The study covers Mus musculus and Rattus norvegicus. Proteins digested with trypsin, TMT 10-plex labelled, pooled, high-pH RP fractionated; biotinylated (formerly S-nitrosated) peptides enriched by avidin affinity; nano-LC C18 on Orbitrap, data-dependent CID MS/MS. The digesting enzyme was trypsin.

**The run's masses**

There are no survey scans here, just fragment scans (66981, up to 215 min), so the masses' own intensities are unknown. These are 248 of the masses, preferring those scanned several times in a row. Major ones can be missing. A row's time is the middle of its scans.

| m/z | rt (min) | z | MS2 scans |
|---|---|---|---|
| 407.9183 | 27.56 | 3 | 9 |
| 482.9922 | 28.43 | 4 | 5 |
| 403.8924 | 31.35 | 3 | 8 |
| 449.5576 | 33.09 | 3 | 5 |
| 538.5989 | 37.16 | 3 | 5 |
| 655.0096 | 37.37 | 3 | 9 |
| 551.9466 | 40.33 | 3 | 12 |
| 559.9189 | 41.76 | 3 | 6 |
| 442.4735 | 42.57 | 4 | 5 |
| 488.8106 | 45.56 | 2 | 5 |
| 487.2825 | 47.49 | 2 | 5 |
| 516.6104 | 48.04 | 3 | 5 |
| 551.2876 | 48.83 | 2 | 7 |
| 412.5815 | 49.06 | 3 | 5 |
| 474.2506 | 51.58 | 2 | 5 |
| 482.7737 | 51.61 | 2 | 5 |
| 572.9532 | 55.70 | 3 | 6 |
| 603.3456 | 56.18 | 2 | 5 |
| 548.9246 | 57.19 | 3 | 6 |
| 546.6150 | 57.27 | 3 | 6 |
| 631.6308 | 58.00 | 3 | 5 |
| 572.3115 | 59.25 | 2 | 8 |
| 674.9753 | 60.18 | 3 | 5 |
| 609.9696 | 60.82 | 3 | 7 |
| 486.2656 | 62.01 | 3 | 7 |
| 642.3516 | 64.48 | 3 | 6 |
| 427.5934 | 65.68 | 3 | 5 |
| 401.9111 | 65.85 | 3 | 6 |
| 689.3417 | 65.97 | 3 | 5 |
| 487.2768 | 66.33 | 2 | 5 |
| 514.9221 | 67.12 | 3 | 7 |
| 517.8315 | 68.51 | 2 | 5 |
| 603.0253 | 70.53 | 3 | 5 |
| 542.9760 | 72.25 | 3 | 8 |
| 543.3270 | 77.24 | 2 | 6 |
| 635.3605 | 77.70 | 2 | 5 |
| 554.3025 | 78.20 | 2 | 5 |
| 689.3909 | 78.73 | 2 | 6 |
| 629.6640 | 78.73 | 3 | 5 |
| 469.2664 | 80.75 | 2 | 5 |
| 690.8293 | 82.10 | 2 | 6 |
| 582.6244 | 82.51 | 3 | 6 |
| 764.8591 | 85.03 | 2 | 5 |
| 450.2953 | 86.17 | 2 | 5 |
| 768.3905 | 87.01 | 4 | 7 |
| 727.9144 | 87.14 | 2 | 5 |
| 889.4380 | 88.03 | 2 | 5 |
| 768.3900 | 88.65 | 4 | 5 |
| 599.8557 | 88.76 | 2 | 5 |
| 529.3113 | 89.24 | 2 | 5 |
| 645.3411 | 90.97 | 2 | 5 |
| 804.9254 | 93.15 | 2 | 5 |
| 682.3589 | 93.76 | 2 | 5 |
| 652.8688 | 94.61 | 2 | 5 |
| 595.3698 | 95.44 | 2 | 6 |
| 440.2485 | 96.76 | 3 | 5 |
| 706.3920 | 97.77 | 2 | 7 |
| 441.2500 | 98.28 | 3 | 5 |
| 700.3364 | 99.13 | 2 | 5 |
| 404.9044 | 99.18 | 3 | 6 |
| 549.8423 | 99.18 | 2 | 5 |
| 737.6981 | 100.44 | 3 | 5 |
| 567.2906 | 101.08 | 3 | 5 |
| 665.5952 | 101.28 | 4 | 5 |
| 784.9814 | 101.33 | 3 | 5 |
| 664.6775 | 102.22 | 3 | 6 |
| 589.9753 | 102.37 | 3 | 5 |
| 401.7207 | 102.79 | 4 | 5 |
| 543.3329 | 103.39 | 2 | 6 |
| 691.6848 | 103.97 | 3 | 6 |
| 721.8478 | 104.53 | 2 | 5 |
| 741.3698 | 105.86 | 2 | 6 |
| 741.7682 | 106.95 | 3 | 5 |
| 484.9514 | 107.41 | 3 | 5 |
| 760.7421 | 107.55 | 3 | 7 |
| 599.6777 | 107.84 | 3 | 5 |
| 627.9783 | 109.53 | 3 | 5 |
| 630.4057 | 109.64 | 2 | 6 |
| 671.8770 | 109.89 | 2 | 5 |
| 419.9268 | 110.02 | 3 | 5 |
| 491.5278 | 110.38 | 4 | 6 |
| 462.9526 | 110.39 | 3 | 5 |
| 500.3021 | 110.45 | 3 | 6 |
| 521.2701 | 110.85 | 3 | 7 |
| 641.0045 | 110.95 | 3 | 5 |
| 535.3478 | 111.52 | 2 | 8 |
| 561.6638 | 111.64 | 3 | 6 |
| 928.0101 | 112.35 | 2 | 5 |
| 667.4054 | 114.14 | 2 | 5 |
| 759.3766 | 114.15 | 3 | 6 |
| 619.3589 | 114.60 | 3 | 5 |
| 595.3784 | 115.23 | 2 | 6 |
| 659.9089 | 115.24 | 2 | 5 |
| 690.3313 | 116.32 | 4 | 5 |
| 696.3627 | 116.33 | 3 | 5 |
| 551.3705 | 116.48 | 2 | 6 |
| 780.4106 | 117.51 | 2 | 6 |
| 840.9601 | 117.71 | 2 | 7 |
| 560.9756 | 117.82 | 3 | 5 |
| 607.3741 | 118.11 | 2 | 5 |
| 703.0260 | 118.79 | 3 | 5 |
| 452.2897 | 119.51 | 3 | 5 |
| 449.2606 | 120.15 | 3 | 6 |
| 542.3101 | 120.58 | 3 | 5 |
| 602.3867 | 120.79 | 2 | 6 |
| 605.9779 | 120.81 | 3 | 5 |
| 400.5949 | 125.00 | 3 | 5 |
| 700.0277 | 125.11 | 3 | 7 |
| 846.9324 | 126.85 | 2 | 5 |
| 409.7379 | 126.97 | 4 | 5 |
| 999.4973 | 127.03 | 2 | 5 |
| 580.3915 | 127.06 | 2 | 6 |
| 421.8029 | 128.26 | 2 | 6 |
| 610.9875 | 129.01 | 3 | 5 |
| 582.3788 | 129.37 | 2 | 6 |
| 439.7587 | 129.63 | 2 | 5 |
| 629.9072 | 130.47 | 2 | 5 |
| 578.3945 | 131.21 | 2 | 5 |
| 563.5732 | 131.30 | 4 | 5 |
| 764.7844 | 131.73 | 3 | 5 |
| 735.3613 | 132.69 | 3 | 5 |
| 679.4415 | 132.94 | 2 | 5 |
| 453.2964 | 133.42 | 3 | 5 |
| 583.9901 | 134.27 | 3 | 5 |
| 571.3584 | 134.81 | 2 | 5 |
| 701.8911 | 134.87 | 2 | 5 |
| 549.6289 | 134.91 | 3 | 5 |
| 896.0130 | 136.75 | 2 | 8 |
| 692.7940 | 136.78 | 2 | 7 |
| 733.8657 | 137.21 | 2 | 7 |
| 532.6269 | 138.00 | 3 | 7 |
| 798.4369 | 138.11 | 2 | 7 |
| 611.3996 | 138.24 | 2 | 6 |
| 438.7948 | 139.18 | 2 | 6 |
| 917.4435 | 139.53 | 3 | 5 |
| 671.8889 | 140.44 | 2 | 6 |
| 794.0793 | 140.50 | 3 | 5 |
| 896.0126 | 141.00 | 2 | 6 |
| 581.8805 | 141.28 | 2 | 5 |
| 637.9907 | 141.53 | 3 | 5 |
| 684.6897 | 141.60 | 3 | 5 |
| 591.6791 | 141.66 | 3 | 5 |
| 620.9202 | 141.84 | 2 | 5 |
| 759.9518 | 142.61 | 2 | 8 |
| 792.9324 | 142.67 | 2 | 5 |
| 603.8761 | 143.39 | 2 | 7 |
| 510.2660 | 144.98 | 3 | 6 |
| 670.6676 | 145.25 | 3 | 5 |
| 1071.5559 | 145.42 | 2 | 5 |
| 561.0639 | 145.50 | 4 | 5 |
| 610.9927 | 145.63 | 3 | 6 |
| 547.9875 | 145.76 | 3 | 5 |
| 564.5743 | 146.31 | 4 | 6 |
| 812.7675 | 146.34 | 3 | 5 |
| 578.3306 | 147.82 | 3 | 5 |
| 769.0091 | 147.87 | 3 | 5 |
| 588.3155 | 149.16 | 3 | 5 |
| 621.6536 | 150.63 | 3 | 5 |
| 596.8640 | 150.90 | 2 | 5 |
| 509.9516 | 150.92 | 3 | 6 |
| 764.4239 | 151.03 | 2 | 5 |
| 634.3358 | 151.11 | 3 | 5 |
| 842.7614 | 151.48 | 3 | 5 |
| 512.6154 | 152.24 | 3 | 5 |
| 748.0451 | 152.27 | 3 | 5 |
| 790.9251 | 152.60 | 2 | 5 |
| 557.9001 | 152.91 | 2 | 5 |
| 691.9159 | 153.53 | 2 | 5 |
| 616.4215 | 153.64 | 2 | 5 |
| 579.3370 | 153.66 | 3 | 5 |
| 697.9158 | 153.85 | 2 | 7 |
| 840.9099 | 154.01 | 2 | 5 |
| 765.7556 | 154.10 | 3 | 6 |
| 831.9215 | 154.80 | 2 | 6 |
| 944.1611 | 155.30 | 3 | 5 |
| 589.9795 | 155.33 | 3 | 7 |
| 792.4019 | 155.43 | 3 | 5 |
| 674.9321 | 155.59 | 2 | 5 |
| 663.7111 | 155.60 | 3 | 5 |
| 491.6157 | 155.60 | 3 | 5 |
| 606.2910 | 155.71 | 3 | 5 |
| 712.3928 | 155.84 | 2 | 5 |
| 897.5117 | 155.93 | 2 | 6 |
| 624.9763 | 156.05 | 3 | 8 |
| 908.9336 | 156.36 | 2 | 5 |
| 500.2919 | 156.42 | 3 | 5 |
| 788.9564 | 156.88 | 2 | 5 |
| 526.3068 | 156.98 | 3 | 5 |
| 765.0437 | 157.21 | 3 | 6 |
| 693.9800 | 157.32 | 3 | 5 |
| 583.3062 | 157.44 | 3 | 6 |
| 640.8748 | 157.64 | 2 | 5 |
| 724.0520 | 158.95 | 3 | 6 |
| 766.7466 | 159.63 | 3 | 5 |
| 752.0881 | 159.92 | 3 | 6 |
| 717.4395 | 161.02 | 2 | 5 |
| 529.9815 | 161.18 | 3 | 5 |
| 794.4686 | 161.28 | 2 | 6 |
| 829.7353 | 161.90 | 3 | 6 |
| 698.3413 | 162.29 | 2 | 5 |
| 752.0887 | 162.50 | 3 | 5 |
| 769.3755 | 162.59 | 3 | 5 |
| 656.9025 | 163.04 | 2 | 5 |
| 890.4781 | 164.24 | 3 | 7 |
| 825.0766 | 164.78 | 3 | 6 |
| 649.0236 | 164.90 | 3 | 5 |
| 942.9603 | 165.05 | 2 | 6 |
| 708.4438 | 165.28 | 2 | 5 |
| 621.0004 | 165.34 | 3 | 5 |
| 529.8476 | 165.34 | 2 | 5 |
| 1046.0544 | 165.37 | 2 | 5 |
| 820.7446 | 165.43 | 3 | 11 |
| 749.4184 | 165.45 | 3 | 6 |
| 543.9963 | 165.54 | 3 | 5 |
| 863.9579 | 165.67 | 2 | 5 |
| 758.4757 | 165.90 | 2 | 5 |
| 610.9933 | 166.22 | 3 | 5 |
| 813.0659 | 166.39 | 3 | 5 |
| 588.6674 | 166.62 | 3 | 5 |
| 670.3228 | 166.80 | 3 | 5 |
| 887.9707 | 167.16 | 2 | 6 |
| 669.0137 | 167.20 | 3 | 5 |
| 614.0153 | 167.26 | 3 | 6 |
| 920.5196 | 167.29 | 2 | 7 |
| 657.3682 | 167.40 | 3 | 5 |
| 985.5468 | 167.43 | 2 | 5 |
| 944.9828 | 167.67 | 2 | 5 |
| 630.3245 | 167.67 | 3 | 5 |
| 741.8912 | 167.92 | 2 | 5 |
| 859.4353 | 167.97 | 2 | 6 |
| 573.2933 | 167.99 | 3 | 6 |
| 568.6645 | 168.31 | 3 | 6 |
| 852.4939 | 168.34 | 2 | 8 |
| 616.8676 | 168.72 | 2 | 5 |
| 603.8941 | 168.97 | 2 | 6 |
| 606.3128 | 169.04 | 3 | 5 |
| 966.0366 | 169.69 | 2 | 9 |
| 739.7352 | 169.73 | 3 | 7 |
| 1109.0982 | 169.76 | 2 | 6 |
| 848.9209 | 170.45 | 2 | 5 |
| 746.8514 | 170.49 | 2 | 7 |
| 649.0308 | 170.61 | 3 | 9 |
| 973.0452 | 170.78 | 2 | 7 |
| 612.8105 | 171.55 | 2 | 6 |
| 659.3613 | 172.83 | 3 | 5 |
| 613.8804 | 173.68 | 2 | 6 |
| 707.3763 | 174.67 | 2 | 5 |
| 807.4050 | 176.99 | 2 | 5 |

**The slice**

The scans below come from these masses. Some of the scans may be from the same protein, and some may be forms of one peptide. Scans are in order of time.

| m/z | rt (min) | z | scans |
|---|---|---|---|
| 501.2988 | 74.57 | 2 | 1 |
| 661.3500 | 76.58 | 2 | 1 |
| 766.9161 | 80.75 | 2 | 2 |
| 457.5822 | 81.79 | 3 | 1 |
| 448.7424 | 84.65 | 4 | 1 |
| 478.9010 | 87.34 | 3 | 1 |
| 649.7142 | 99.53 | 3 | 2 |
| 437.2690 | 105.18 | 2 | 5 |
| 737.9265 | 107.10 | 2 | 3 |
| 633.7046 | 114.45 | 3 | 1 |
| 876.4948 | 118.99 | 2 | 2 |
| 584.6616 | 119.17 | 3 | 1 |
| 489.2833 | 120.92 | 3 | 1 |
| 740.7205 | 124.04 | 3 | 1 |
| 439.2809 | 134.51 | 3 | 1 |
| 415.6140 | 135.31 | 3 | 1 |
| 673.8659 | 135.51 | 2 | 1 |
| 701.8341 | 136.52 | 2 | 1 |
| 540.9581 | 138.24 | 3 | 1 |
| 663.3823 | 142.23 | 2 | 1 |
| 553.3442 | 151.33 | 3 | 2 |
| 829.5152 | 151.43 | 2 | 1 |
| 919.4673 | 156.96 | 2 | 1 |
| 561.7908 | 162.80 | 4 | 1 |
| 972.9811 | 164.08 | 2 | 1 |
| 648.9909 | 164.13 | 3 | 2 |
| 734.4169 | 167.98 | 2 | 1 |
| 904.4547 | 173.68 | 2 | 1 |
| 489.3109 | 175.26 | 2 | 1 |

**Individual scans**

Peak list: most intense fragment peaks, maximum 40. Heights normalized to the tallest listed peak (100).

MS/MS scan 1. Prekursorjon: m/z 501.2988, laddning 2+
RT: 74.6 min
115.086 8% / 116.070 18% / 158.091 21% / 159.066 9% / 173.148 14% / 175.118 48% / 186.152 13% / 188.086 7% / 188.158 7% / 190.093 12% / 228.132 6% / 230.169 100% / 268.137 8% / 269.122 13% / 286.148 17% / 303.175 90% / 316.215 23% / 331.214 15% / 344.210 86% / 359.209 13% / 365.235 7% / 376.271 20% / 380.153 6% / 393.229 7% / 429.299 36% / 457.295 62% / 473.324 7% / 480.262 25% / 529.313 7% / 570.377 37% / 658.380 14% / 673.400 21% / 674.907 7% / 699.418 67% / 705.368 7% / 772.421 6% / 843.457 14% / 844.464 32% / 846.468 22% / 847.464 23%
Best hit: [TMT6plex]-GGLIEQR [65%]
Annotation:
m/z 158.091: y1-17
m/z 175.118: y1
m/z 230.169: intact tag
m/z 286.148: y2-17
m/z 303.175: y2
m/z 316.215: a2
m/z 344.210: b2
m/z 429.299: a3
m/z 457.295: b3
m/z 570.377: b4
m/z 658.380: y5
m/z 699.418: b5

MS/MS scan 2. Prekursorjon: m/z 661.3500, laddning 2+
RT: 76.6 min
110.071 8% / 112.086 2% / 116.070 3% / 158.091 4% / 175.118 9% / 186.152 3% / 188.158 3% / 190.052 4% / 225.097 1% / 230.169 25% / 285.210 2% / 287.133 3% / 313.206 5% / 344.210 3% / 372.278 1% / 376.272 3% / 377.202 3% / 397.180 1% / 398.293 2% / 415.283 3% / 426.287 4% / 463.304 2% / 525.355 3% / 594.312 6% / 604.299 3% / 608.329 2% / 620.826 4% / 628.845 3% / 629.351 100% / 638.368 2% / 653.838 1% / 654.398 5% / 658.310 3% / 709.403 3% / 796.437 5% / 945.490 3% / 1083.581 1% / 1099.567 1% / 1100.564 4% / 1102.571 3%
Best hit: [TMT6plex]-M[Oxidation]LVETAQER [90%]
Annotation:
m/z 112.086: Imm-R-17
m/z 158.091: y1-17
m/z 175.118: y1
m/z 230.169: intact tag
m/z 287.133: y2-17
m/z 377.202: b1
m/z 604.299: y5
m/z 629.351: precursor-64^2
m/z 654.398: b4-64
m/z 945.490: y8
m/z 1083.581: b8-64

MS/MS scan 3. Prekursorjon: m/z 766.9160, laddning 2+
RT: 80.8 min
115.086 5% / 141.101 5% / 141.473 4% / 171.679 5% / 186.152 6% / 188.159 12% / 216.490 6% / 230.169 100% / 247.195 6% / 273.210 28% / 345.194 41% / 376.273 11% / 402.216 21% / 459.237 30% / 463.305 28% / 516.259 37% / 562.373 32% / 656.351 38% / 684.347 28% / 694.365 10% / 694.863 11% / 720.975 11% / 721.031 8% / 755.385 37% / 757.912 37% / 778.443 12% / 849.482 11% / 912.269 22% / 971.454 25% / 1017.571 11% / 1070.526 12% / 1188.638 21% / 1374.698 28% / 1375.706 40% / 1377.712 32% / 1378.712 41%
Best hit: [TMT6plex]-DGGGPAASEVSK[TMT6plex] [99%]
Annotation:
m/z 230.169: intact tag
m/z 345.194: b1
m/z 376.273: y1
m/z 402.216: b2
m/z 459.237: b3
m/z 463.305: y2
m/z 516.259: b4
m/z 562.373: y3
m/z 656.351: a6
m/z 684.347: b6
m/z 755.385: b7
m/z 757.912: precursor-18^2
m/z 778.443: y5
m/z 849.482: y6
m/z 971.454: b9
m/z 1017.571: y8
m/z 1070.526: b10
m/z 1188.638: y11

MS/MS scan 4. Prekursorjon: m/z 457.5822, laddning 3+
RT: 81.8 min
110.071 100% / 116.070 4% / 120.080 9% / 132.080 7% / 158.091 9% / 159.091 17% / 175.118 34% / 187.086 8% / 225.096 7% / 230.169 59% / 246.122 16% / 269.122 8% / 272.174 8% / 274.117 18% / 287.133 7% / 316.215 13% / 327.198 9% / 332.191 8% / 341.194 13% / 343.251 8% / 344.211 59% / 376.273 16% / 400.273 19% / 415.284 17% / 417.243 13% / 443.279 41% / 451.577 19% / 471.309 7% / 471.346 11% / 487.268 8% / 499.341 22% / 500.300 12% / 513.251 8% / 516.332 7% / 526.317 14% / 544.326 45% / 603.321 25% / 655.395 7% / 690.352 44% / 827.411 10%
Best hit: [TMT6plex]-NVTHSWIER [99%]
Annotation:
m/z 110.071: Imm-H
m/z 158.091: y1-17
m/z 159.091: Imm-W
m/z 175.118: y1
m/z 225.096: int. HS
m/z 230.169: intact tag
m/z 246.122: int. SW-28
m/z 274.117: int. SW
m/z 287.133: y2-17
m/z 316.215: a1
m/z 332.191: b4-18^2
m/z 341.194: b4^2
m/z 344.211: b1
m/z 415.284: a2
m/z 417.243: y3
m/z 443.279: b2
m/z 451.577: precursor-18^3
m/z 516.332: a3
m/z 526.317: b3-18
m/z 544.326: b3
m/z 603.321: y4
m/z 690.352: y5
m/z 827.411: y6

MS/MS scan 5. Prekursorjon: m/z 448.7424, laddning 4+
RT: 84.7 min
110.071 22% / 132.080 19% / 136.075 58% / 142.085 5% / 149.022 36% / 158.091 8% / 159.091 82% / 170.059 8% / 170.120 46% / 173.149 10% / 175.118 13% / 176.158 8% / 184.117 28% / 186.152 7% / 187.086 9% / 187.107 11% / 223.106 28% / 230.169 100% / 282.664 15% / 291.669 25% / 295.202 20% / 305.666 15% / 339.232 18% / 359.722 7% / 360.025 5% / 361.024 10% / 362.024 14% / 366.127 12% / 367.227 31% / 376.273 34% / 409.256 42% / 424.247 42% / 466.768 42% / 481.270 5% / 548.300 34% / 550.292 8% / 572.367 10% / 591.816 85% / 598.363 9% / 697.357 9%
Best hit: [TMT6plex]-HGWSYDVEGRK[TMT6plex] [99%]
Annotation:
m/z 110.071: Imm-H
m/z 136.075: Imm-Y
m/z 159.091: Imm-W
m/z 184.117: b1^2
m/z 230.169: intact tag
m/z 295.202: y3^2
m/z 305.666: b3^2
m/z 339.232: a1
m/z 359.722: y4^2
m/z 366.127: int. SYD
m/z 367.227: b1
m/z 376.273: y1
m/z 409.256: y5^2
m/z 424.247: b2
m/z 466.768: y6^2
m/z 548.300: y7^2
m/z 572.367: y3-17
m/z 591.816: y8^2
m/z 697.357: b4

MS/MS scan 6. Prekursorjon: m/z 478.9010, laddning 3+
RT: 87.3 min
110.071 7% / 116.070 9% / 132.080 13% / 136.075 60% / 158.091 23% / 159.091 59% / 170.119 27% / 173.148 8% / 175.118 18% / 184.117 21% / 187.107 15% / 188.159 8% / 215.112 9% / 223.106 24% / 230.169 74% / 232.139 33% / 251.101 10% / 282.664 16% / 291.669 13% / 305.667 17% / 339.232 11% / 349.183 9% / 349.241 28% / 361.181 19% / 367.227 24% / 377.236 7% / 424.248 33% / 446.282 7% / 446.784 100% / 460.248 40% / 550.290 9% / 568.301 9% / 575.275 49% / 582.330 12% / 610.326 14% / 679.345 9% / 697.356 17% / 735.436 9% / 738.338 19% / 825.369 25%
Relative to scan 5, the neutral mass is about 357.26 Da lighter. The peaks in common include scan 5's b1, b1^2, b2, b3^2 and b4.
Best hit: [TMT6plex]-HGWSYDVEGR [99%]
Annotation:
m/z 110.071: Imm-H
m/z 136.075: Imm-Y
m/z 158.091: y1-17
m/z 159.091: Imm-W
m/z 175.118: y1
m/z 184.117: b1^2
m/z 215.112: y2-17
m/z 223.106: int. SY-28
m/z 230.169: intact tag
m/z 232.139: y2
m/z 251.101: int. SY
m/z 305.667: b3^2
m/z 339.232: a1
m/z 349.183: b4^2
m/z 361.181: y3
m/z 367.227: b1
m/z 424.248: b2
m/z 460.248: y4
m/z 575.275: y5
m/z 582.330: a3
m/z 610.326: b3
m/z 679.345: b4-18
m/z 697.356: b4
m/z 738.338: y6
m/z 825.369: y7

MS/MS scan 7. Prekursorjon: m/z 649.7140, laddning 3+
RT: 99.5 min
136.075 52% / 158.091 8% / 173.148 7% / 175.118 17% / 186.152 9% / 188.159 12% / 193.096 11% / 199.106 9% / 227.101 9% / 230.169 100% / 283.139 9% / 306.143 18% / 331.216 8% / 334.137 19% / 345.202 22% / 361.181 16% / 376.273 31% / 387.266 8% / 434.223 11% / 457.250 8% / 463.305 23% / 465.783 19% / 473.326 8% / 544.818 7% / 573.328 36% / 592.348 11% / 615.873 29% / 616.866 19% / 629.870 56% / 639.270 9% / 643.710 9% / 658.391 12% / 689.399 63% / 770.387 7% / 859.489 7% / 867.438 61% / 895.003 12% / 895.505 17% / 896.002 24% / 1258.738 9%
Best hit: [TMT6plex]-DK[TMT6plex]VETGGLPESK[TMT6plex] [99%]
Annotation:
m/z 230.169: intact tag
m/z 345.202: y4^2
m/z 376.273: y1
m/z 463.305: y2
m/z 465.783: b4^2
m/z 544.818: b6^2
m/z 573.328: b7^2
m/z 592.348: y3
m/z 629.870: b8^2
m/z 643.710: precursor-18^3
m/z 689.399: y4
m/z 1258.738: b8

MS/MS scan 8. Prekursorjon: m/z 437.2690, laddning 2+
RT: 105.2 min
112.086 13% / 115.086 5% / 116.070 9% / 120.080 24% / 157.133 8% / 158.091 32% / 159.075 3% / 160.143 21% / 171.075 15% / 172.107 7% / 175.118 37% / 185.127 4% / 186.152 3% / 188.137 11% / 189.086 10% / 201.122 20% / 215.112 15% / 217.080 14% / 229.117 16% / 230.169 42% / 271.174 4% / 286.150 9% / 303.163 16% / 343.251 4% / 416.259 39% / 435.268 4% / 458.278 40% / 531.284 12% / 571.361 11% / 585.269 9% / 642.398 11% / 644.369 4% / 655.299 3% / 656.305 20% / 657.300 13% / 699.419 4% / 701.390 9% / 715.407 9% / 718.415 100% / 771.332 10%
Best hit: unassigned

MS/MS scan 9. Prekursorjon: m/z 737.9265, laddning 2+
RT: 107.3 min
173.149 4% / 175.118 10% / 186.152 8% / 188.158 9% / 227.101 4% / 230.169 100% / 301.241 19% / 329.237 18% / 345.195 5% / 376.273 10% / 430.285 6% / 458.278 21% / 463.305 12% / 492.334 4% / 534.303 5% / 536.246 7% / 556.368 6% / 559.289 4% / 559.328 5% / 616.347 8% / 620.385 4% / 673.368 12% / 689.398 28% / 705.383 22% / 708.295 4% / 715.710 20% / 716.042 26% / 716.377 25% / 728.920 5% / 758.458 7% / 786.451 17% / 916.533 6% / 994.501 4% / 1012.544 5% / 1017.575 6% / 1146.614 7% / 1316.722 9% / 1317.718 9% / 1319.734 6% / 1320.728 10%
Relative to scan 7, the neutral mass is about 472.28 Da lighter. Recurring here: that scan's y1, y2 and y4. Shifted by that mass: that scan's b8 to 786.451 (b6 here).
Best hit: [TMT6plex]-VETGGLPESK[TMT6plex] [99%]
Annotation:
m/z 230.169: intact tag
m/z 301.241: a1
m/z 329.237: b1
m/z 376.273: y1
m/z 430.285: a2
m/z 458.278: b2
m/z 463.305: y2
m/z 559.328: b3
m/z 616.347: b4
m/z 673.368: b5
m/z 689.398: y4
m/z 728.920: precursor-18^2
m/z 758.458: a6
m/z 786.451: b6
m/z 916.533: y7
m/z 1012.544: b8
m/z 1017.575: y8
m/z 1146.614: y9

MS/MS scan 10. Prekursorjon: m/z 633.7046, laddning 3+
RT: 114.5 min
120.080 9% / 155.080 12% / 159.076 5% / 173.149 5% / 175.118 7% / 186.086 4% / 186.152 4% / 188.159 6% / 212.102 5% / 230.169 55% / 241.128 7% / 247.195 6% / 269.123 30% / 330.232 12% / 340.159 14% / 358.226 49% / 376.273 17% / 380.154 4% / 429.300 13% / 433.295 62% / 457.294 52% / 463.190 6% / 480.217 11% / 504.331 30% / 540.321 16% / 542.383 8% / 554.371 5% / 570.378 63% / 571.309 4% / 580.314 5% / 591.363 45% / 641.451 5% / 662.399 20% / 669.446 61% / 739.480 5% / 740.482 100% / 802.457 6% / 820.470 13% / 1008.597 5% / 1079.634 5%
Best hit: [TMT6plex]-QVLVAPGNAGTASAGK[TMT6plex] [99%]
Annotation:
m/z 155.080: int. PG
m/z 159.076: int. GT
m/z 186.086: int. NA
m/z 230.169: intact tag
m/z 269.123: int. PGN
m/z 330.232: a1
m/z 340.159: int. APGN
m/z 358.226: b1
m/z 376.273: y1
m/z 429.300: a2
m/z 433.295: y2
m/z 457.294: b2
m/z 504.331: y3
m/z 542.383: a3
m/z 570.378: b3
m/z 571.309: y11-18^2
m/z 580.314: y11^2
m/z 591.363: y4
m/z 641.451: a4
m/z 662.399: y5
m/z 669.446: b4
m/z 740.482: b5
m/z 802.457: y7-18
m/z 820.470: y7
m/z 1008.597: b8
m/z 1079.634: b9

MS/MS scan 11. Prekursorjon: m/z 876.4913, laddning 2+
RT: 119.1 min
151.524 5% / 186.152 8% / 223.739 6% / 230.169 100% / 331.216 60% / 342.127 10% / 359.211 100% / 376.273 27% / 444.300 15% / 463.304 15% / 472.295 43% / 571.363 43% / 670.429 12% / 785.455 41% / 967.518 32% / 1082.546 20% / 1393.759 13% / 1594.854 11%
Best hit: [TMT6plex]-ELVVDSSSSGVSK[TMT6plex] [99%]
Annotation:
m/z 230.169: intact tag
m/z 331.216: a1
m/z 359.211: b1
m/z 376.273: y1
m/z 444.300: a2
m/z 463.304: y2
m/z 472.295: b2
m/z 571.363: b3
m/z 670.429: b4
m/z 785.455: b5
m/z 967.518: y8
m/z 1082.546: y9
m/z 1393.759: y12

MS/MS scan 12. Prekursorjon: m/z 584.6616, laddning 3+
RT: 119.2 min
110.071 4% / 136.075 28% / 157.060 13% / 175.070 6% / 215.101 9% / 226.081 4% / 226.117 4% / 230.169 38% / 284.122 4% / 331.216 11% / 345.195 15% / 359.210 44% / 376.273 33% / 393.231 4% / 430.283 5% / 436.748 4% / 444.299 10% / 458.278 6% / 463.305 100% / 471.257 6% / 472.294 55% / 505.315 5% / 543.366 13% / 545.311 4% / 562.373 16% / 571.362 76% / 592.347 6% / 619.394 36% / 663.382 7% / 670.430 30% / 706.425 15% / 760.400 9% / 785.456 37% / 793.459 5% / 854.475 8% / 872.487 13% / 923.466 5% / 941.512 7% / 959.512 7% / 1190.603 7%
The same neutral mass as scan 11, in a different charge state and at about the same time. The peaks in common include that scan's b1, b2, b3, b4, b5, y1 and y2.
Best hit: [TMT6plex]-ELVVDSSSSGVSK[TMT6plex] [99%]
Annotation:
m/z 157.060: int. SS-18
m/z 175.070: int. SS
m/z 215.101: int. VD
m/z 230.169: intact tag
m/z 331.216: a1
m/z 359.210: b1
m/z 376.273: y1
m/z 444.299: a2
m/z 463.305: y2
m/z 472.294: b2
m/z 543.366: a3
m/z 562.373: y3
m/z 571.362: b3
m/z 619.394: y4
m/z 670.430: b4
m/z 706.425: y5
m/z 785.456: b5
m/z 793.459: y6
m/z 854.475: b6-18
m/z 872.487: b6
m/z 941.512: b7-18
m/z 959.512: b7
m/z 1190.603: b10

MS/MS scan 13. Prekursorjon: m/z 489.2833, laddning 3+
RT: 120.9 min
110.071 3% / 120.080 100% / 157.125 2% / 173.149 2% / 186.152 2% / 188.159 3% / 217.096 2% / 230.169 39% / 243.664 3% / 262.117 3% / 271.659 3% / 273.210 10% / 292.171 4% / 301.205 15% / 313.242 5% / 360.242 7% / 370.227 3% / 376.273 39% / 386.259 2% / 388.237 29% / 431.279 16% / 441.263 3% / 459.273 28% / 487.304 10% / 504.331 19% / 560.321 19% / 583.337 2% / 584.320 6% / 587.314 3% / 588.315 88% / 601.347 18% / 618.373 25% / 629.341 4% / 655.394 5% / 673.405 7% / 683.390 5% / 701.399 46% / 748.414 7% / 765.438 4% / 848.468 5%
Best hit: [TMT6plex]-ASAELFNQK[TMT6plex] [99%]
Annotation:
m/z 120.080: Imm-F
m/z 230.169: intact tag
m/z 262.117: int. FN
m/z 273.210: a1
m/z 301.205: b1
m/z 360.242: a2
m/z 370.227: b2-18
m/z 376.273: y1
m/z 388.237: b2
m/z 431.279: a3
m/z 441.263: b3-18
m/z 459.273: b3
m/z 487.304: y2-17
m/z 504.331: y2
m/z 560.321: a4
m/z 588.315: b4
m/z 601.347: y3-17
m/z 618.373: y3
m/z 673.405: a5
m/z 683.390: b5-18
m/z 701.399: b5
m/z 748.414: y4-17
m/z 765.438: y4
m/z 848.468: b6

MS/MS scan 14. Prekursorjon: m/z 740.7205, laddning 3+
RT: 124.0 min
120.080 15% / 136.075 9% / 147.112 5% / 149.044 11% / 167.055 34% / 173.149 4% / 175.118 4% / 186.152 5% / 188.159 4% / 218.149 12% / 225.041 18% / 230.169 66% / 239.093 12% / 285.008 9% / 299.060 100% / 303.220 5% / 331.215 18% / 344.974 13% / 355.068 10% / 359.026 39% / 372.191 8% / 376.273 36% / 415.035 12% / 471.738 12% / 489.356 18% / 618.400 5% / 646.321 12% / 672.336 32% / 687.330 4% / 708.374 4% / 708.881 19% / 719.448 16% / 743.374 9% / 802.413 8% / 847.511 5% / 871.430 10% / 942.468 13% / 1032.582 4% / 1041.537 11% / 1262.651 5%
Best hit: [TMT6plex]-TPEDAQAVM[Oxidation]NAQTEIK[TMT6plex] [99%]
Annotation:
m/z 230.169: intact tag
m/z 303.220: a1
m/z 331.215: b1
m/z 376.273: y1
m/z 489.356: y2
m/z 618.400: y3
m/z 672.336: b4
m/z 719.448: y4
m/z 743.374: b5
m/z 847.511: y5
m/z 871.430: b6
m/z 942.468: b7
m/z 1032.582: y7
m/z 1041.537: b8

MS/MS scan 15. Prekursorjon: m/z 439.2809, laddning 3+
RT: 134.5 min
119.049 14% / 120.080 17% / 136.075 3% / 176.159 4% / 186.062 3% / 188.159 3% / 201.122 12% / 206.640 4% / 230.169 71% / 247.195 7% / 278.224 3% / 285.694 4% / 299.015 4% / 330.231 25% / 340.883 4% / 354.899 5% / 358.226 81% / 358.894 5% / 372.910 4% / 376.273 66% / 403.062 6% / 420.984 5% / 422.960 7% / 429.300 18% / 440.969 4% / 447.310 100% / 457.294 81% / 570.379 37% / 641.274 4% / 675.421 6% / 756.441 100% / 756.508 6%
Best hit: [TMT6plex]-QVLADIAK[TMT6plex] [99%]
Annotation:
m/z 230.169: intact tag
m/z 330.231: a1
m/z 358.226: b1
m/z 376.273: y1
m/z 429.300: a2
m/z 447.310: y2
m/z 457.294: b2
m/z 570.379: b3
m/z 675.421: y4
m/z 756.441: b5

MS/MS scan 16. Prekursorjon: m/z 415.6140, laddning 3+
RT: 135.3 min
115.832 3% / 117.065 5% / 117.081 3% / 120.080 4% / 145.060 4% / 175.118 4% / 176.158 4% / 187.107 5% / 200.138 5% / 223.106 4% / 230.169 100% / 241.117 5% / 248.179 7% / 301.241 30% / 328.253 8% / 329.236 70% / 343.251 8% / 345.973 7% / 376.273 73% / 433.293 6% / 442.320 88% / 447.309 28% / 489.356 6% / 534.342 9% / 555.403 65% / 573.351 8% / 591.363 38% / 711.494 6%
Best hit: [TMT6plex]-VLLVGSAK[TMT6plex] [99%]
Annotation:
m/z 117.065: int. GS-28
m/z 145.060: int. GS
m/z 230.169: intact tag
m/z 301.241: a1
m/z 329.236: b1
m/z 376.273: y1
m/z 442.320: b2
m/z 447.309: y2
m/z 534.342: y3
m/z 555.403: b3
m/z 573.351: y4-18
m/z 591.363: y4
m/z 711.494: b5

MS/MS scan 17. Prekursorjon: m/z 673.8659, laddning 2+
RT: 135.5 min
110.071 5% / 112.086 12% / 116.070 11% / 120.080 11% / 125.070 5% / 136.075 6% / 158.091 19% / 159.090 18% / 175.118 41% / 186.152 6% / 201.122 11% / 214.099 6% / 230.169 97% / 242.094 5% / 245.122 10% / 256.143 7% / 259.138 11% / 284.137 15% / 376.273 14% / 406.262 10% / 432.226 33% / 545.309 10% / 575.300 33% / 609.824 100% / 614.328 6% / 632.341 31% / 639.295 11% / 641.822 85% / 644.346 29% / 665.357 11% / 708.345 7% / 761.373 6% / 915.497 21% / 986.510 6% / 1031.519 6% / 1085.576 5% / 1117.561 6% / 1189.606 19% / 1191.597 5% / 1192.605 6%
Best hit: [TMT6plex]-SDLSPWAVSR [99%]
Annotation:
m/z 112.086: Imm-R-17
m/z 158.091: y1-17
m/z 159.090: Imm-W
m/z 175.118: y1
m/z 230.169: intact tag
m/z 245.122: y2-17
m/z 432.226: b2
m/z 545.309: b3
m/z 614.328: b4-18
m/z 632.341: b4
m/z 915.497: y8
m/z 986.510: b7
m/z 1085.576: b8

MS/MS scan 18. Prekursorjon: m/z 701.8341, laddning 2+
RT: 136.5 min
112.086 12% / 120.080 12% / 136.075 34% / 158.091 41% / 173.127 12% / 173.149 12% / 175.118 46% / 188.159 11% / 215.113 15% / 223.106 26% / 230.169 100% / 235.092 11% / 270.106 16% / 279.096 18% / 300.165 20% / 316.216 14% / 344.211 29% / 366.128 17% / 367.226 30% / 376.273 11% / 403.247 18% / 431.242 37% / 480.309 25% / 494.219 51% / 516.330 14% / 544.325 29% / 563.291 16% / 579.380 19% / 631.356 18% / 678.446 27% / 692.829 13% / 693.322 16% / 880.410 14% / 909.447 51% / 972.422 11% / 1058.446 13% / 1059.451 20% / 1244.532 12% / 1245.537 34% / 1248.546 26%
Best hit: [TMT6plex]-NSLSYDC[Methylthio]IGR [99%]
Annotation:
m/z 112.086: Imm-R-17
m/z 136.075: Imm-Y
m/z 158.091: y1-17
m/z 175.118: y1
m/z 215.113: y2-17
m/z 230.169: intact tag
m/z 279.096: int. YD
m/z 316.216: a1
m/z 344.211: b1
m/z 366.128: int. SYD
m/z 403.247: a2
m/z 431.242: b2
m/z 494.219: y4
m/z 516.330: a3
m/z 544.325: b3
m/z 631.356: b4
m/z 692.829: precursor-18^2
m/z 693.322: precursor-17^2
m/z 909.447: b6
m/z 972.422: y8
m/z 1058.446: b7
m/z 1059.451: y9

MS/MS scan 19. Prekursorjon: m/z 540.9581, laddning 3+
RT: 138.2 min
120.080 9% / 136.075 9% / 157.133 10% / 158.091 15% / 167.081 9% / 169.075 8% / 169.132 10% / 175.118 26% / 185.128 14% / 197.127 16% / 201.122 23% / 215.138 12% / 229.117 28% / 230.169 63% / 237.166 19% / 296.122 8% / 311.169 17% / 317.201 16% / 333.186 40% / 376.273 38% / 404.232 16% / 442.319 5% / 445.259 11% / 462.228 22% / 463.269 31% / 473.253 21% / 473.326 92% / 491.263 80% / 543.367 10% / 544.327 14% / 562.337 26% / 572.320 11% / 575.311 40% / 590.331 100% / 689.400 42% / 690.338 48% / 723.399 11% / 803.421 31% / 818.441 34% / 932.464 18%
Best hit: [TMT6plex]-SSSVVELDLEGTR [99%]
Annotation:
m/z 158.091: y1-17
m/z 175.118: y1
m/z 201.122: int. VE-28
m/z 229.117: int. VE
m/z 230.169: intact tag
m/z 317.201: b1
m/z 333.186: y3
m/z 404.232: b2
m/z 462.228: y4
m/z 463.269: a3
m/z 473.253: b3-18
m/z 491.263: b3
m/z 562.337: a4
m/z 572.320: b4-18
m/z 575.311: y5
m/z 590.331: b4
m/z 689.400: b5
m/z 690.338: y6
m/z 803.421: y7
m/z 818.441: b6
m/z 932.464: y8

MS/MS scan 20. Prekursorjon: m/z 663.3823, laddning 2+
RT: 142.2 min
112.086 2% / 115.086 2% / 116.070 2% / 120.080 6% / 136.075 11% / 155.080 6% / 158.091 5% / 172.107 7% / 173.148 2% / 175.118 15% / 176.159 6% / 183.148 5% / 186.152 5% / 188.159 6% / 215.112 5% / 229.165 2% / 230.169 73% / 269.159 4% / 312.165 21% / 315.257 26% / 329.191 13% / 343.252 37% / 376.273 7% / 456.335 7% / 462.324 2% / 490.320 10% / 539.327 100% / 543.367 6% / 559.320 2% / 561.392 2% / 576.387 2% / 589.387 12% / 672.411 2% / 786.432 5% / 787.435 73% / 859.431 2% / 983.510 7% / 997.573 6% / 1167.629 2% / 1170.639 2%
Best hit: [TMT6plex]-ILSEDPLPGR [99%]
Annotation:
m/z 112.086: Imm-R-17
m/z 155.080: int. PG
m/z 158.091: y1-17
m/z 175.118: y1
m/z 215.112: y2-17
m/z 230.169: intact tag
m/z 312.165: y3-17
m/z 315.257: a1
m/z 329.191: y3
m/z 343.252: b1
m/z 456.335: b2
m/z 539.327: y5
m/z 543.367: b3
m/z 672.411: b4
m/z 787.435: b5
m/z 983.510: y9
m/z 997.573: b7

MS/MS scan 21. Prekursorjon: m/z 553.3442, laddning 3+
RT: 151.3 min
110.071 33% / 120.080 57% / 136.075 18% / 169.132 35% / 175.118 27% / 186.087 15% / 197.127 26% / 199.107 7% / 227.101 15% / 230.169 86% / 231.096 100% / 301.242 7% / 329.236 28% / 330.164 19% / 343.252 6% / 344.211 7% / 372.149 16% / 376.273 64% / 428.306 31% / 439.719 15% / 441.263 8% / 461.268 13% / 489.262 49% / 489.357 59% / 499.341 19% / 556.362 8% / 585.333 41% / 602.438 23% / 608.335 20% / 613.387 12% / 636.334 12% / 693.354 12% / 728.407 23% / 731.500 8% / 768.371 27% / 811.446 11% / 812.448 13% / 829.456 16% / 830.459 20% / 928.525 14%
Best hit: [TMT6plex]-VVANDTVQILK[TMT6plex] [99%]
Annotation:
m/z 230.169: intact tag
m/z 301.242: a1
m/z 329.236: b1
m/z 376.273: y1
m/z 428.306: b2
m/z 489.357: y2
m/z 499.341: b3
m/z 602.438: y3
m/z 613.387: b4
m/z 728.407: b5
m/z 811.446: b6-18
m/z 829.456: b6
m/z 928.525: b7

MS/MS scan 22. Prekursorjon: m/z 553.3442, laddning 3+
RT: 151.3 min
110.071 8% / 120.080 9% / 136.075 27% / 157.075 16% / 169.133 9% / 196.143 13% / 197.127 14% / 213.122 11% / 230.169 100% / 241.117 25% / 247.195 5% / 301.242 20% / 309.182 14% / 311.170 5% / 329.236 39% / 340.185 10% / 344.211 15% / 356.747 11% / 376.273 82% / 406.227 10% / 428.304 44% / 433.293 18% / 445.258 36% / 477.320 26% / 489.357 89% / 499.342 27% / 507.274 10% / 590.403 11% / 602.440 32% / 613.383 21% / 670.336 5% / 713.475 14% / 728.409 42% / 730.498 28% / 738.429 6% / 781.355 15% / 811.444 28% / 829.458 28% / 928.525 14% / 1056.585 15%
The same precursor as scan 21 and at about the same time. Shared peaks include scan 21's b3, b4, b5, b6, b7, y1, y2 and y3.
Best hit: [TMT6plex]-VVANDTVQILK[TMT6plex] [99%]
Annotation:
m/z 230.169: intact tag
m/z 301.242: a1
m/z 329.236: b1
m/z 376.273: y1
m/z 428.304: b2
m/z 489.357: y2
m/z 499.342: b3
m/z 602.440: y3
m/z 613.383: b4
m/z 713.475: y4-17
m/z 728.409: b5
m/z 730.498: y4
m/z 811.444: b6-18
m/z 829.458: b6
m/z 928.525: b7
m/z 1056.585: b8

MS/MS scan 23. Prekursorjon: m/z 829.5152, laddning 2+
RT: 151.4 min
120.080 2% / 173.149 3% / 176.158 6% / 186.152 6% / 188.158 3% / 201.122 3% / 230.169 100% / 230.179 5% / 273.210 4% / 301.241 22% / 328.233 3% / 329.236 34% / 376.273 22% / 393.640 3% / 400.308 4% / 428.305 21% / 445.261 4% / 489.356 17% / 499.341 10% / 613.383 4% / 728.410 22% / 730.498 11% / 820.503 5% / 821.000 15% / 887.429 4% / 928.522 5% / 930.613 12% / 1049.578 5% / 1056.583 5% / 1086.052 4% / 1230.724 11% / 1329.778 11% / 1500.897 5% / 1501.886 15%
The same neutral mass as scan 21, at another charge and at about the same time. Shared peaks include scan 21's b1, b2, b3, b4, b5, b7, y1 and y2.
Best hit: [TMT6plex]-VVANDTVQILK[TMT6plex] [99%]
Annotation:
m/z 201.122: int. TV
m/z 230.169: intact tag
m/z 301.241: a1
m/z 329.236: b1
m/z 376.273: y1
m/z 400.308: a2
m/z 428.305: b2
m/z 489.356: y2
m/z 499.341: b3
m/z 613.383: b4
m/z 728.410: b5
m/z 730.498: y4
m/z 820.503: precursor-18^2
m/z 821.000: precursor-17^2
m/z 928.522: b7
m/z 930.613: y6
m/z 1056.583: b8
m/z 1230.724: y9
m/z 1329.778: y10

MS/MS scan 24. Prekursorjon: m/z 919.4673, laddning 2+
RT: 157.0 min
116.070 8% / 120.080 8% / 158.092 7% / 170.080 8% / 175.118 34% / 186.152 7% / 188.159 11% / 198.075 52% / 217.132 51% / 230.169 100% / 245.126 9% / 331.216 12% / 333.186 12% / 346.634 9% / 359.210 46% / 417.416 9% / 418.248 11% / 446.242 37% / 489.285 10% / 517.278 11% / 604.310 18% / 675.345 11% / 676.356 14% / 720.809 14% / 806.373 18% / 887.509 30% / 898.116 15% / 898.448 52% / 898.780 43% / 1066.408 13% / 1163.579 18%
Best hit: [TMT6plex]-ESASASRSRSASQER [85%]
Annotation:
m/z 158.092: y1-17
m/z 175.118: y1
m/z 230.169: intact tag
m/z 331.216: a1
m/z 359.210: b1
m/z 418.248: a2
m/z 446.242: b2
m/z 489.285: a3
m/z 517.278: b3
m/z 604.310: b4
m/z 675.345: b5
m/z 1163.579: y10

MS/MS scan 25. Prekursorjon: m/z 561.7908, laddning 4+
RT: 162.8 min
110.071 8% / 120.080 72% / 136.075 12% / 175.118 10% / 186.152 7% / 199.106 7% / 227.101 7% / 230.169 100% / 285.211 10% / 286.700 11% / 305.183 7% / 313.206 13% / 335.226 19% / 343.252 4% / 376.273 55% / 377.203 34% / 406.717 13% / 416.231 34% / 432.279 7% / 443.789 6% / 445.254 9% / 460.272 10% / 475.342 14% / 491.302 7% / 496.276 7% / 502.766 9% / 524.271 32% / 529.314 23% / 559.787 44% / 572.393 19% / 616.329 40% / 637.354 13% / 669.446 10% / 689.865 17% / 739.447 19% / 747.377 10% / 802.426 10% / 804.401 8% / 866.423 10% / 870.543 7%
Best hit: [TMT6plex]-M[Oxidation]FLNDFLNDQNRDK[TMT6plex] [99%]
Annotation:
m/z 120.080: Imm-F
m/z 230.169: intact tag
m/z 376.273: y1
m/z 377.203: b1
m/z 445.254: y5^2
m/z 460.272: b2-64
m/z 491.302: y2
m/z 496.276: a2
m/z 502.766: y6^2
m/z 524.271: b2
m/z 559.787: y7^2
m/z 616.329: y8^2
m/z 637.354: b3
m/z 689.865: y9^2
m/z 747.377: y10^2
m/z 802.426: b5-64
m/z 804.401: y11^2
m/z 866.423: b5

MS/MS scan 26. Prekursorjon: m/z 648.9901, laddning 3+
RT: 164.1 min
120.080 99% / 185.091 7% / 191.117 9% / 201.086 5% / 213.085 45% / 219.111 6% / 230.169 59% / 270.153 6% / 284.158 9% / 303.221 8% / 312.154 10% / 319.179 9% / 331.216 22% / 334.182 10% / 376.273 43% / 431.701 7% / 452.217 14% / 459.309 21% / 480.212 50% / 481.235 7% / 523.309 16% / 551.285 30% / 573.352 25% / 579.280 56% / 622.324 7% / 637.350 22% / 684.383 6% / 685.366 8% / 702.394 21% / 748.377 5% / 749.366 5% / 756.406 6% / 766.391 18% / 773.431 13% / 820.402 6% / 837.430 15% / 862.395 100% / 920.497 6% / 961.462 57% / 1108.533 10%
Best hit: [TMT6plex]-TC[Methylthio]VAPDVFAENM[Oxidation]K[TMT6plex] [99%]
Annotation:
m/z 120.080: Imm-F
m/z 185.091: int. PD-28
m/z 191.117: int. FA-28
m/z 201.086: int. AE
m/z 213.085: int. PD
m/z 219.111: int. FA
m/z 230.169: intact tag
m/z 303.221: a1
m/z 312.154: int. PDV
m/z 319.179: y3^2
m/z 331.216: b1
m/z 376.273: y1
m/z 452.217: a2
m/z 459.309: y2-64
m/z 480.212: b2
m/z 523.309: y2
m/z 551.285: a3
m/z 573.352: y3-64
m/z 579.280: b3
m/z 637.350: y3
m/z 702.394: y4-64
m/z 748.377: y4-18
m/z 749.366: y4-17
m/z 766.391: y4
m/z 773.431: y5-64
m/z 820.402: y5-17
m/z 837.430: y5
m/z 862.395: b6
m/z 920.497: y6-64
m/z 961.462: b7
m/z 1108.533: b8

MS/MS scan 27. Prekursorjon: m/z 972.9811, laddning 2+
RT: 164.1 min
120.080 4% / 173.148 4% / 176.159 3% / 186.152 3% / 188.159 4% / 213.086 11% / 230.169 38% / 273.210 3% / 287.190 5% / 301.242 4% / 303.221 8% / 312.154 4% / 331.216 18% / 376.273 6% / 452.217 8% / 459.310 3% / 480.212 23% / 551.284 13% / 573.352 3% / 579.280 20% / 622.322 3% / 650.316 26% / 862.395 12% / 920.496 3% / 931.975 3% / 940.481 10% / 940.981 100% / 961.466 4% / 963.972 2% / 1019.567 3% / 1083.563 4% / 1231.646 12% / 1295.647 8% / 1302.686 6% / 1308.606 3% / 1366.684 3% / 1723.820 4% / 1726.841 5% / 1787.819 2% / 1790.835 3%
Same neutral mass as scan 26, in a different charge state and at about the same time. Shared peaks include that scan's b1, b2, b3, b6, b7 and y1.
Best hit: [TMT6plex]-TC[Methylthio]VAPDVFAENM[Oxidation]K[TMT6plex] [99%]
Annotation:
m/z 120.080: Imm-F
m/z 230.169: intact tag
m/z 303.221: a1
m/z 312.154: int. PDV
m/z 331.216: b1
m/z 376.273: y1
m/z 452.217: a2
m/z 459.310: y2-64
m/z 480.212: b2
m/z 551.284: a3
m/z 573.352: y3-64
m/z 579.280: b3
m/z 622.322: a4
m/z 650.316: b4
m/z 862.395: b6
m/z 920.496: y6-64
m/z 940.981: precursor-64^2
m/z 961.466: b7
m/z 963.972: precursor-18^2
m/z 1019.567: y7-64
m/z 1083.563: y7
m/z 1231.646: y9-64
m/z 1295.647: y9
m/z 1302.686: y10-64
m/z 1308.606: b10
m/z 1366.684: y10

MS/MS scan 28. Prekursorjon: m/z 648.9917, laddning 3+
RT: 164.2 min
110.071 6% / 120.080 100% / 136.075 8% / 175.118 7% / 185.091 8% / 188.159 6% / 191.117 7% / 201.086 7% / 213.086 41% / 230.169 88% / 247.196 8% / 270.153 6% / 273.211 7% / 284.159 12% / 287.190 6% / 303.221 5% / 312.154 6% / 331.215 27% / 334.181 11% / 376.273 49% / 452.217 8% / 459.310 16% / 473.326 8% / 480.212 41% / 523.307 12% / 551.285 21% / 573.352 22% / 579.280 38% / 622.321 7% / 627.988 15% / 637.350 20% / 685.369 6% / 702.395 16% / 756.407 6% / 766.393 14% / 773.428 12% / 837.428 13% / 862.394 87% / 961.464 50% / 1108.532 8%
The same precursor as scan 26 and at about the same time. Recurring here: that scan's b6, b7, b8, y1, y2, y3, y4 and y5.
Best hit: [TMT6plex]-TC[Methylthio]VAPDVFAENM[Oxidation]K[TMT6plex] [99%]
Annotation:
m/z 120.080: Imm-F
m/z 185.091: int. PD-28
m/z 201.086: int. AE
m/z 213.086: int. PD
m/z 230.169: intact tag
m/z 303.221: a1
m/z 312.154: int. PDV
m/z 331.215: b1
m/z 376.273: y1
m/z 452.217: a2
m/z 459.310: y2-64
m/z 480.212: b2
m/z 523.307: y2
m/z 551.285: a3
m/z 573.352: y3-64
m/z 579.280: b3
m/z 637.350: y3
m/z 702.395: y4-64
m/z 766.393: y4
m/z 773.428: y5-64
m/z 837.428: y5
m/z 862.394: b6
m/z 961.464: b7
m/z 1108.532: b8

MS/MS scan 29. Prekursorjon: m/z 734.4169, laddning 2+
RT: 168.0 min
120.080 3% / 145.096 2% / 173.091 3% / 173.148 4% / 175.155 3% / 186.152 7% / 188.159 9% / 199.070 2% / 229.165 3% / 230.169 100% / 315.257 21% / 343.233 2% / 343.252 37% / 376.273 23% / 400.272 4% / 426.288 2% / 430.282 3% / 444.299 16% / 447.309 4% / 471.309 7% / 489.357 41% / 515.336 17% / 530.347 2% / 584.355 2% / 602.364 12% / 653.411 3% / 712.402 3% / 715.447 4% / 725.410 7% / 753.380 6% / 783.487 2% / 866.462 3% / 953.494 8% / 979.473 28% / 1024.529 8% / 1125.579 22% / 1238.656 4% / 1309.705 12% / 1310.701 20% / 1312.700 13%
Best hit: [TMT6plex]-ITASLC[Methylthio]DLK[TMT6plex] [99%]
Annotation:
m/z 145.096: int. TA-28
m/z 173.091: int. TA
m/z 230.169: intact tag
m/z 315.257: a1
m/z 343.252: b1
m/z 376.273: y1
m/z 426.288: b2-18
m/z 444.299: b2
m/z 489.357: y2
m/z 515.336: b3
m/z 584.355: b4-18
m/z 602.364: b4
m/z 715.447: b5
m/z 725.410: precursor-18^2
m/z 753.380: y4
m/z 866.462: y5
m/z 953.494: y6
m/z 979.473: b7
m/z 1024.529: y7
m/z 1125.579: y8

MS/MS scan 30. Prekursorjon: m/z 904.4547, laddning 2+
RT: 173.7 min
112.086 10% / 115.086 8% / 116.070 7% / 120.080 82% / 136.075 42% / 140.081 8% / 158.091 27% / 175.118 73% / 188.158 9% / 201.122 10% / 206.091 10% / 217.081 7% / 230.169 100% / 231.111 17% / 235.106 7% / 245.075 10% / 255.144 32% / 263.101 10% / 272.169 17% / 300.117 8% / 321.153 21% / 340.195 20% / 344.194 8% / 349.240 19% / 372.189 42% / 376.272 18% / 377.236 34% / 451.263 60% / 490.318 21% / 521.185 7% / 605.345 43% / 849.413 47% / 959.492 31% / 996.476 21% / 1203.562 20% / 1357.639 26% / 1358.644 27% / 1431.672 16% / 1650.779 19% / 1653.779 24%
Best hit: [TMT6plex]-FLDEDFVFDIYR [99%]
Annotation:
m/z 112.086: Imm-R-17
m/z 120.080: Imm-F
m/z 136.075: Imm-Y
m/z 158.091: y1-17
m/z 175.118: y1
m/z 217.081: int. DE-28
m/z 230.169: intact tag
m/z 235.106: int. DF-28
m/z 245.075: int. DE
m/z 263.101: int. DF
m/z 321.153: y2-17
m/z 349.240: a1
m/z 377.236: b1
m/z 451.263: y3
m/z 490.318: b2
m/z 605.345: b3
m/z 849.413: b5
m/z 959.492: y7
m/z 996.476: b6
m/z 1203.562: y9
m/z 1357.639: b9
m/z 1358.644: b9 M+1
m/z 1431.672: y11

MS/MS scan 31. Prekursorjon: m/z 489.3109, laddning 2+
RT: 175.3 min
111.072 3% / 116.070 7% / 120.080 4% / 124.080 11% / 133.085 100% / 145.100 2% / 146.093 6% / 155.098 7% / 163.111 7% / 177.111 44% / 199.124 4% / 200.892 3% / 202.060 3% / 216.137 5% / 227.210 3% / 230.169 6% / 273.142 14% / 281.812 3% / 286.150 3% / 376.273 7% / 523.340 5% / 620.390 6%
Best hit: no confident match

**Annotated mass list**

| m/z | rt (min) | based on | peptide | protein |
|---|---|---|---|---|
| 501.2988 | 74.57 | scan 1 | [TMT6plex]-GGLIEQR (uncertain) | Cacna1e, if the peptide is right |
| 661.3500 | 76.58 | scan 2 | [TMT6plex]-M[Oxidation]LVETAQER | Psen1 (or a close relative) |
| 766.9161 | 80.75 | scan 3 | [TMT6plex]-DGGGPAASEVSK[TMT6plex] | Larp7 |
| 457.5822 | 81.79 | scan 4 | [TMT6plex]-NVTHSWIER | Larp7 |
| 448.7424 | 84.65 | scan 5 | [TMT6plex]-HGWSYDVEGRK[TMT6plex] | Ndufs4 |
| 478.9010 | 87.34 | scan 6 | [TMT6plex]-HGWSYDVEGR | Ndufs4 |
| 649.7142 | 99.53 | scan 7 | [TMT6plex]-DK[TMT6plex]VETGGLPESK[TMT6plex] | Larp7 |
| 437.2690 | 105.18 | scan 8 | no label | - |
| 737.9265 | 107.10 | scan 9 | [TMT6plex]-VETGGLPESK[TMT6plex] | Larp7 |
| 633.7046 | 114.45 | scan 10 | [TMT6plex]-QVLVAPGNAGTASAGK[TMT6plex] | Gart |
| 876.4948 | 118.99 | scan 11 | [TMT6plex]-ELVVDSSSSGVSK[TMT6plex] | Larp7 |
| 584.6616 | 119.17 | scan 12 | [TMT6plex]-ELVVDSSSSGVSK[TMT6plex] | Larp7 |
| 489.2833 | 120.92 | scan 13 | [TMT6plex]-ASAELFNQK[TMT6plex] | Hmgcs1 |
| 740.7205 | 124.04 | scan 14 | [TMT6plex]-TPEDAQAVM[Oxidation]NAQTEIK[TMT6plex] | Larp7 |
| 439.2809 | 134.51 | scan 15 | [TMT6plex]-QVLADIAK[TMT6plex] | Larp7 |
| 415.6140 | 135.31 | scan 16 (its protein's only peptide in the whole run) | [TMT6plex]-VLLVGSAK[TMT6plex] | Wars2 (rests on one peptide) |
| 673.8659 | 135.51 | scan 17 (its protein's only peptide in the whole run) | [TMT6plex]-SDLSPWAVSR | Rab29 (rests on one peptide) |
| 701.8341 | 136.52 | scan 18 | [TMT6plex]-NSLSYDC[Methylthio]IGR | Hmgcs1 |
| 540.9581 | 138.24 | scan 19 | [TMT6plex]-SSSVVELDLEGTR | Larp7 |
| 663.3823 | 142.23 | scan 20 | [TMT6plex]-ILSEDPLPGR | Larp7 |
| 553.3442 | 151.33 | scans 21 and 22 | [TMT6plex]-VVANDTVQILK[TMT6plex] | Alg13 |
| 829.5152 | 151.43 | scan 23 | [TMT6plex]-VVANDTVQILK[TMT6plex] | Alg13 |
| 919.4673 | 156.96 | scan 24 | [TMT6plex]-ESASASRSRSASQER | Cacna1e |
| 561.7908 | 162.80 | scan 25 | [TMT6plex]-M[Oxidation]FLNDFLNDQNRDK[TMT6plex] | Hmgcs1 |
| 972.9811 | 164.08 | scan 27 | [TMT6plex]-TC[Methylthio]VAPDVFAENM[Oxidation]K[TMT6plex] | Hmgcs1 |
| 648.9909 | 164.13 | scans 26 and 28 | [TMT6plex]-TC[Methylthio]VAPDVFAENM[Oxidation]K[TMT6plex] | Hmgcs1 |
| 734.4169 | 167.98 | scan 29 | [TMT6plex]-ITASLC[Methylthio]DLK[TMT6plex] | Hmgcs1 |
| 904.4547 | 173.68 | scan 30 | [TMT6plex]-FLDEDFVFDIYR | Cdc123 |
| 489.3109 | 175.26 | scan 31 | no label | - |

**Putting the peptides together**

- Scans 3, 4, 7, 9, 11, 12, 14, 15, 19 and 20: 9 peptides of La-related protein 7 (Larp7, Q5XI01, Rattus norvegicus). These scans cover residues 28-35, 91-103, 130-138, 233-245, 276-287, 315-326, 448-457 and 488-503 of its 571 residues.
- Scans 5 and 6: 2 peptides of NADH dehydrogenase [ubiquinone] iron-sulfur protein 4, mitochondrial (Ndufs4, Q5XIF3, Rattus norvegicus). These scans cover residues 141-151 of its 175 residues.
- Scans 13, 18, 25, 26, 27, 28 and 29: 5 peptides of Hydroxymethylglutaryl-CoA synthase, cytoplasmic (Hmgcs1, P17425, Rattus norvegicus). These scans cover residues 80-89, 278-291, 322-330, 401-409 and 416-428 of its 520 residues.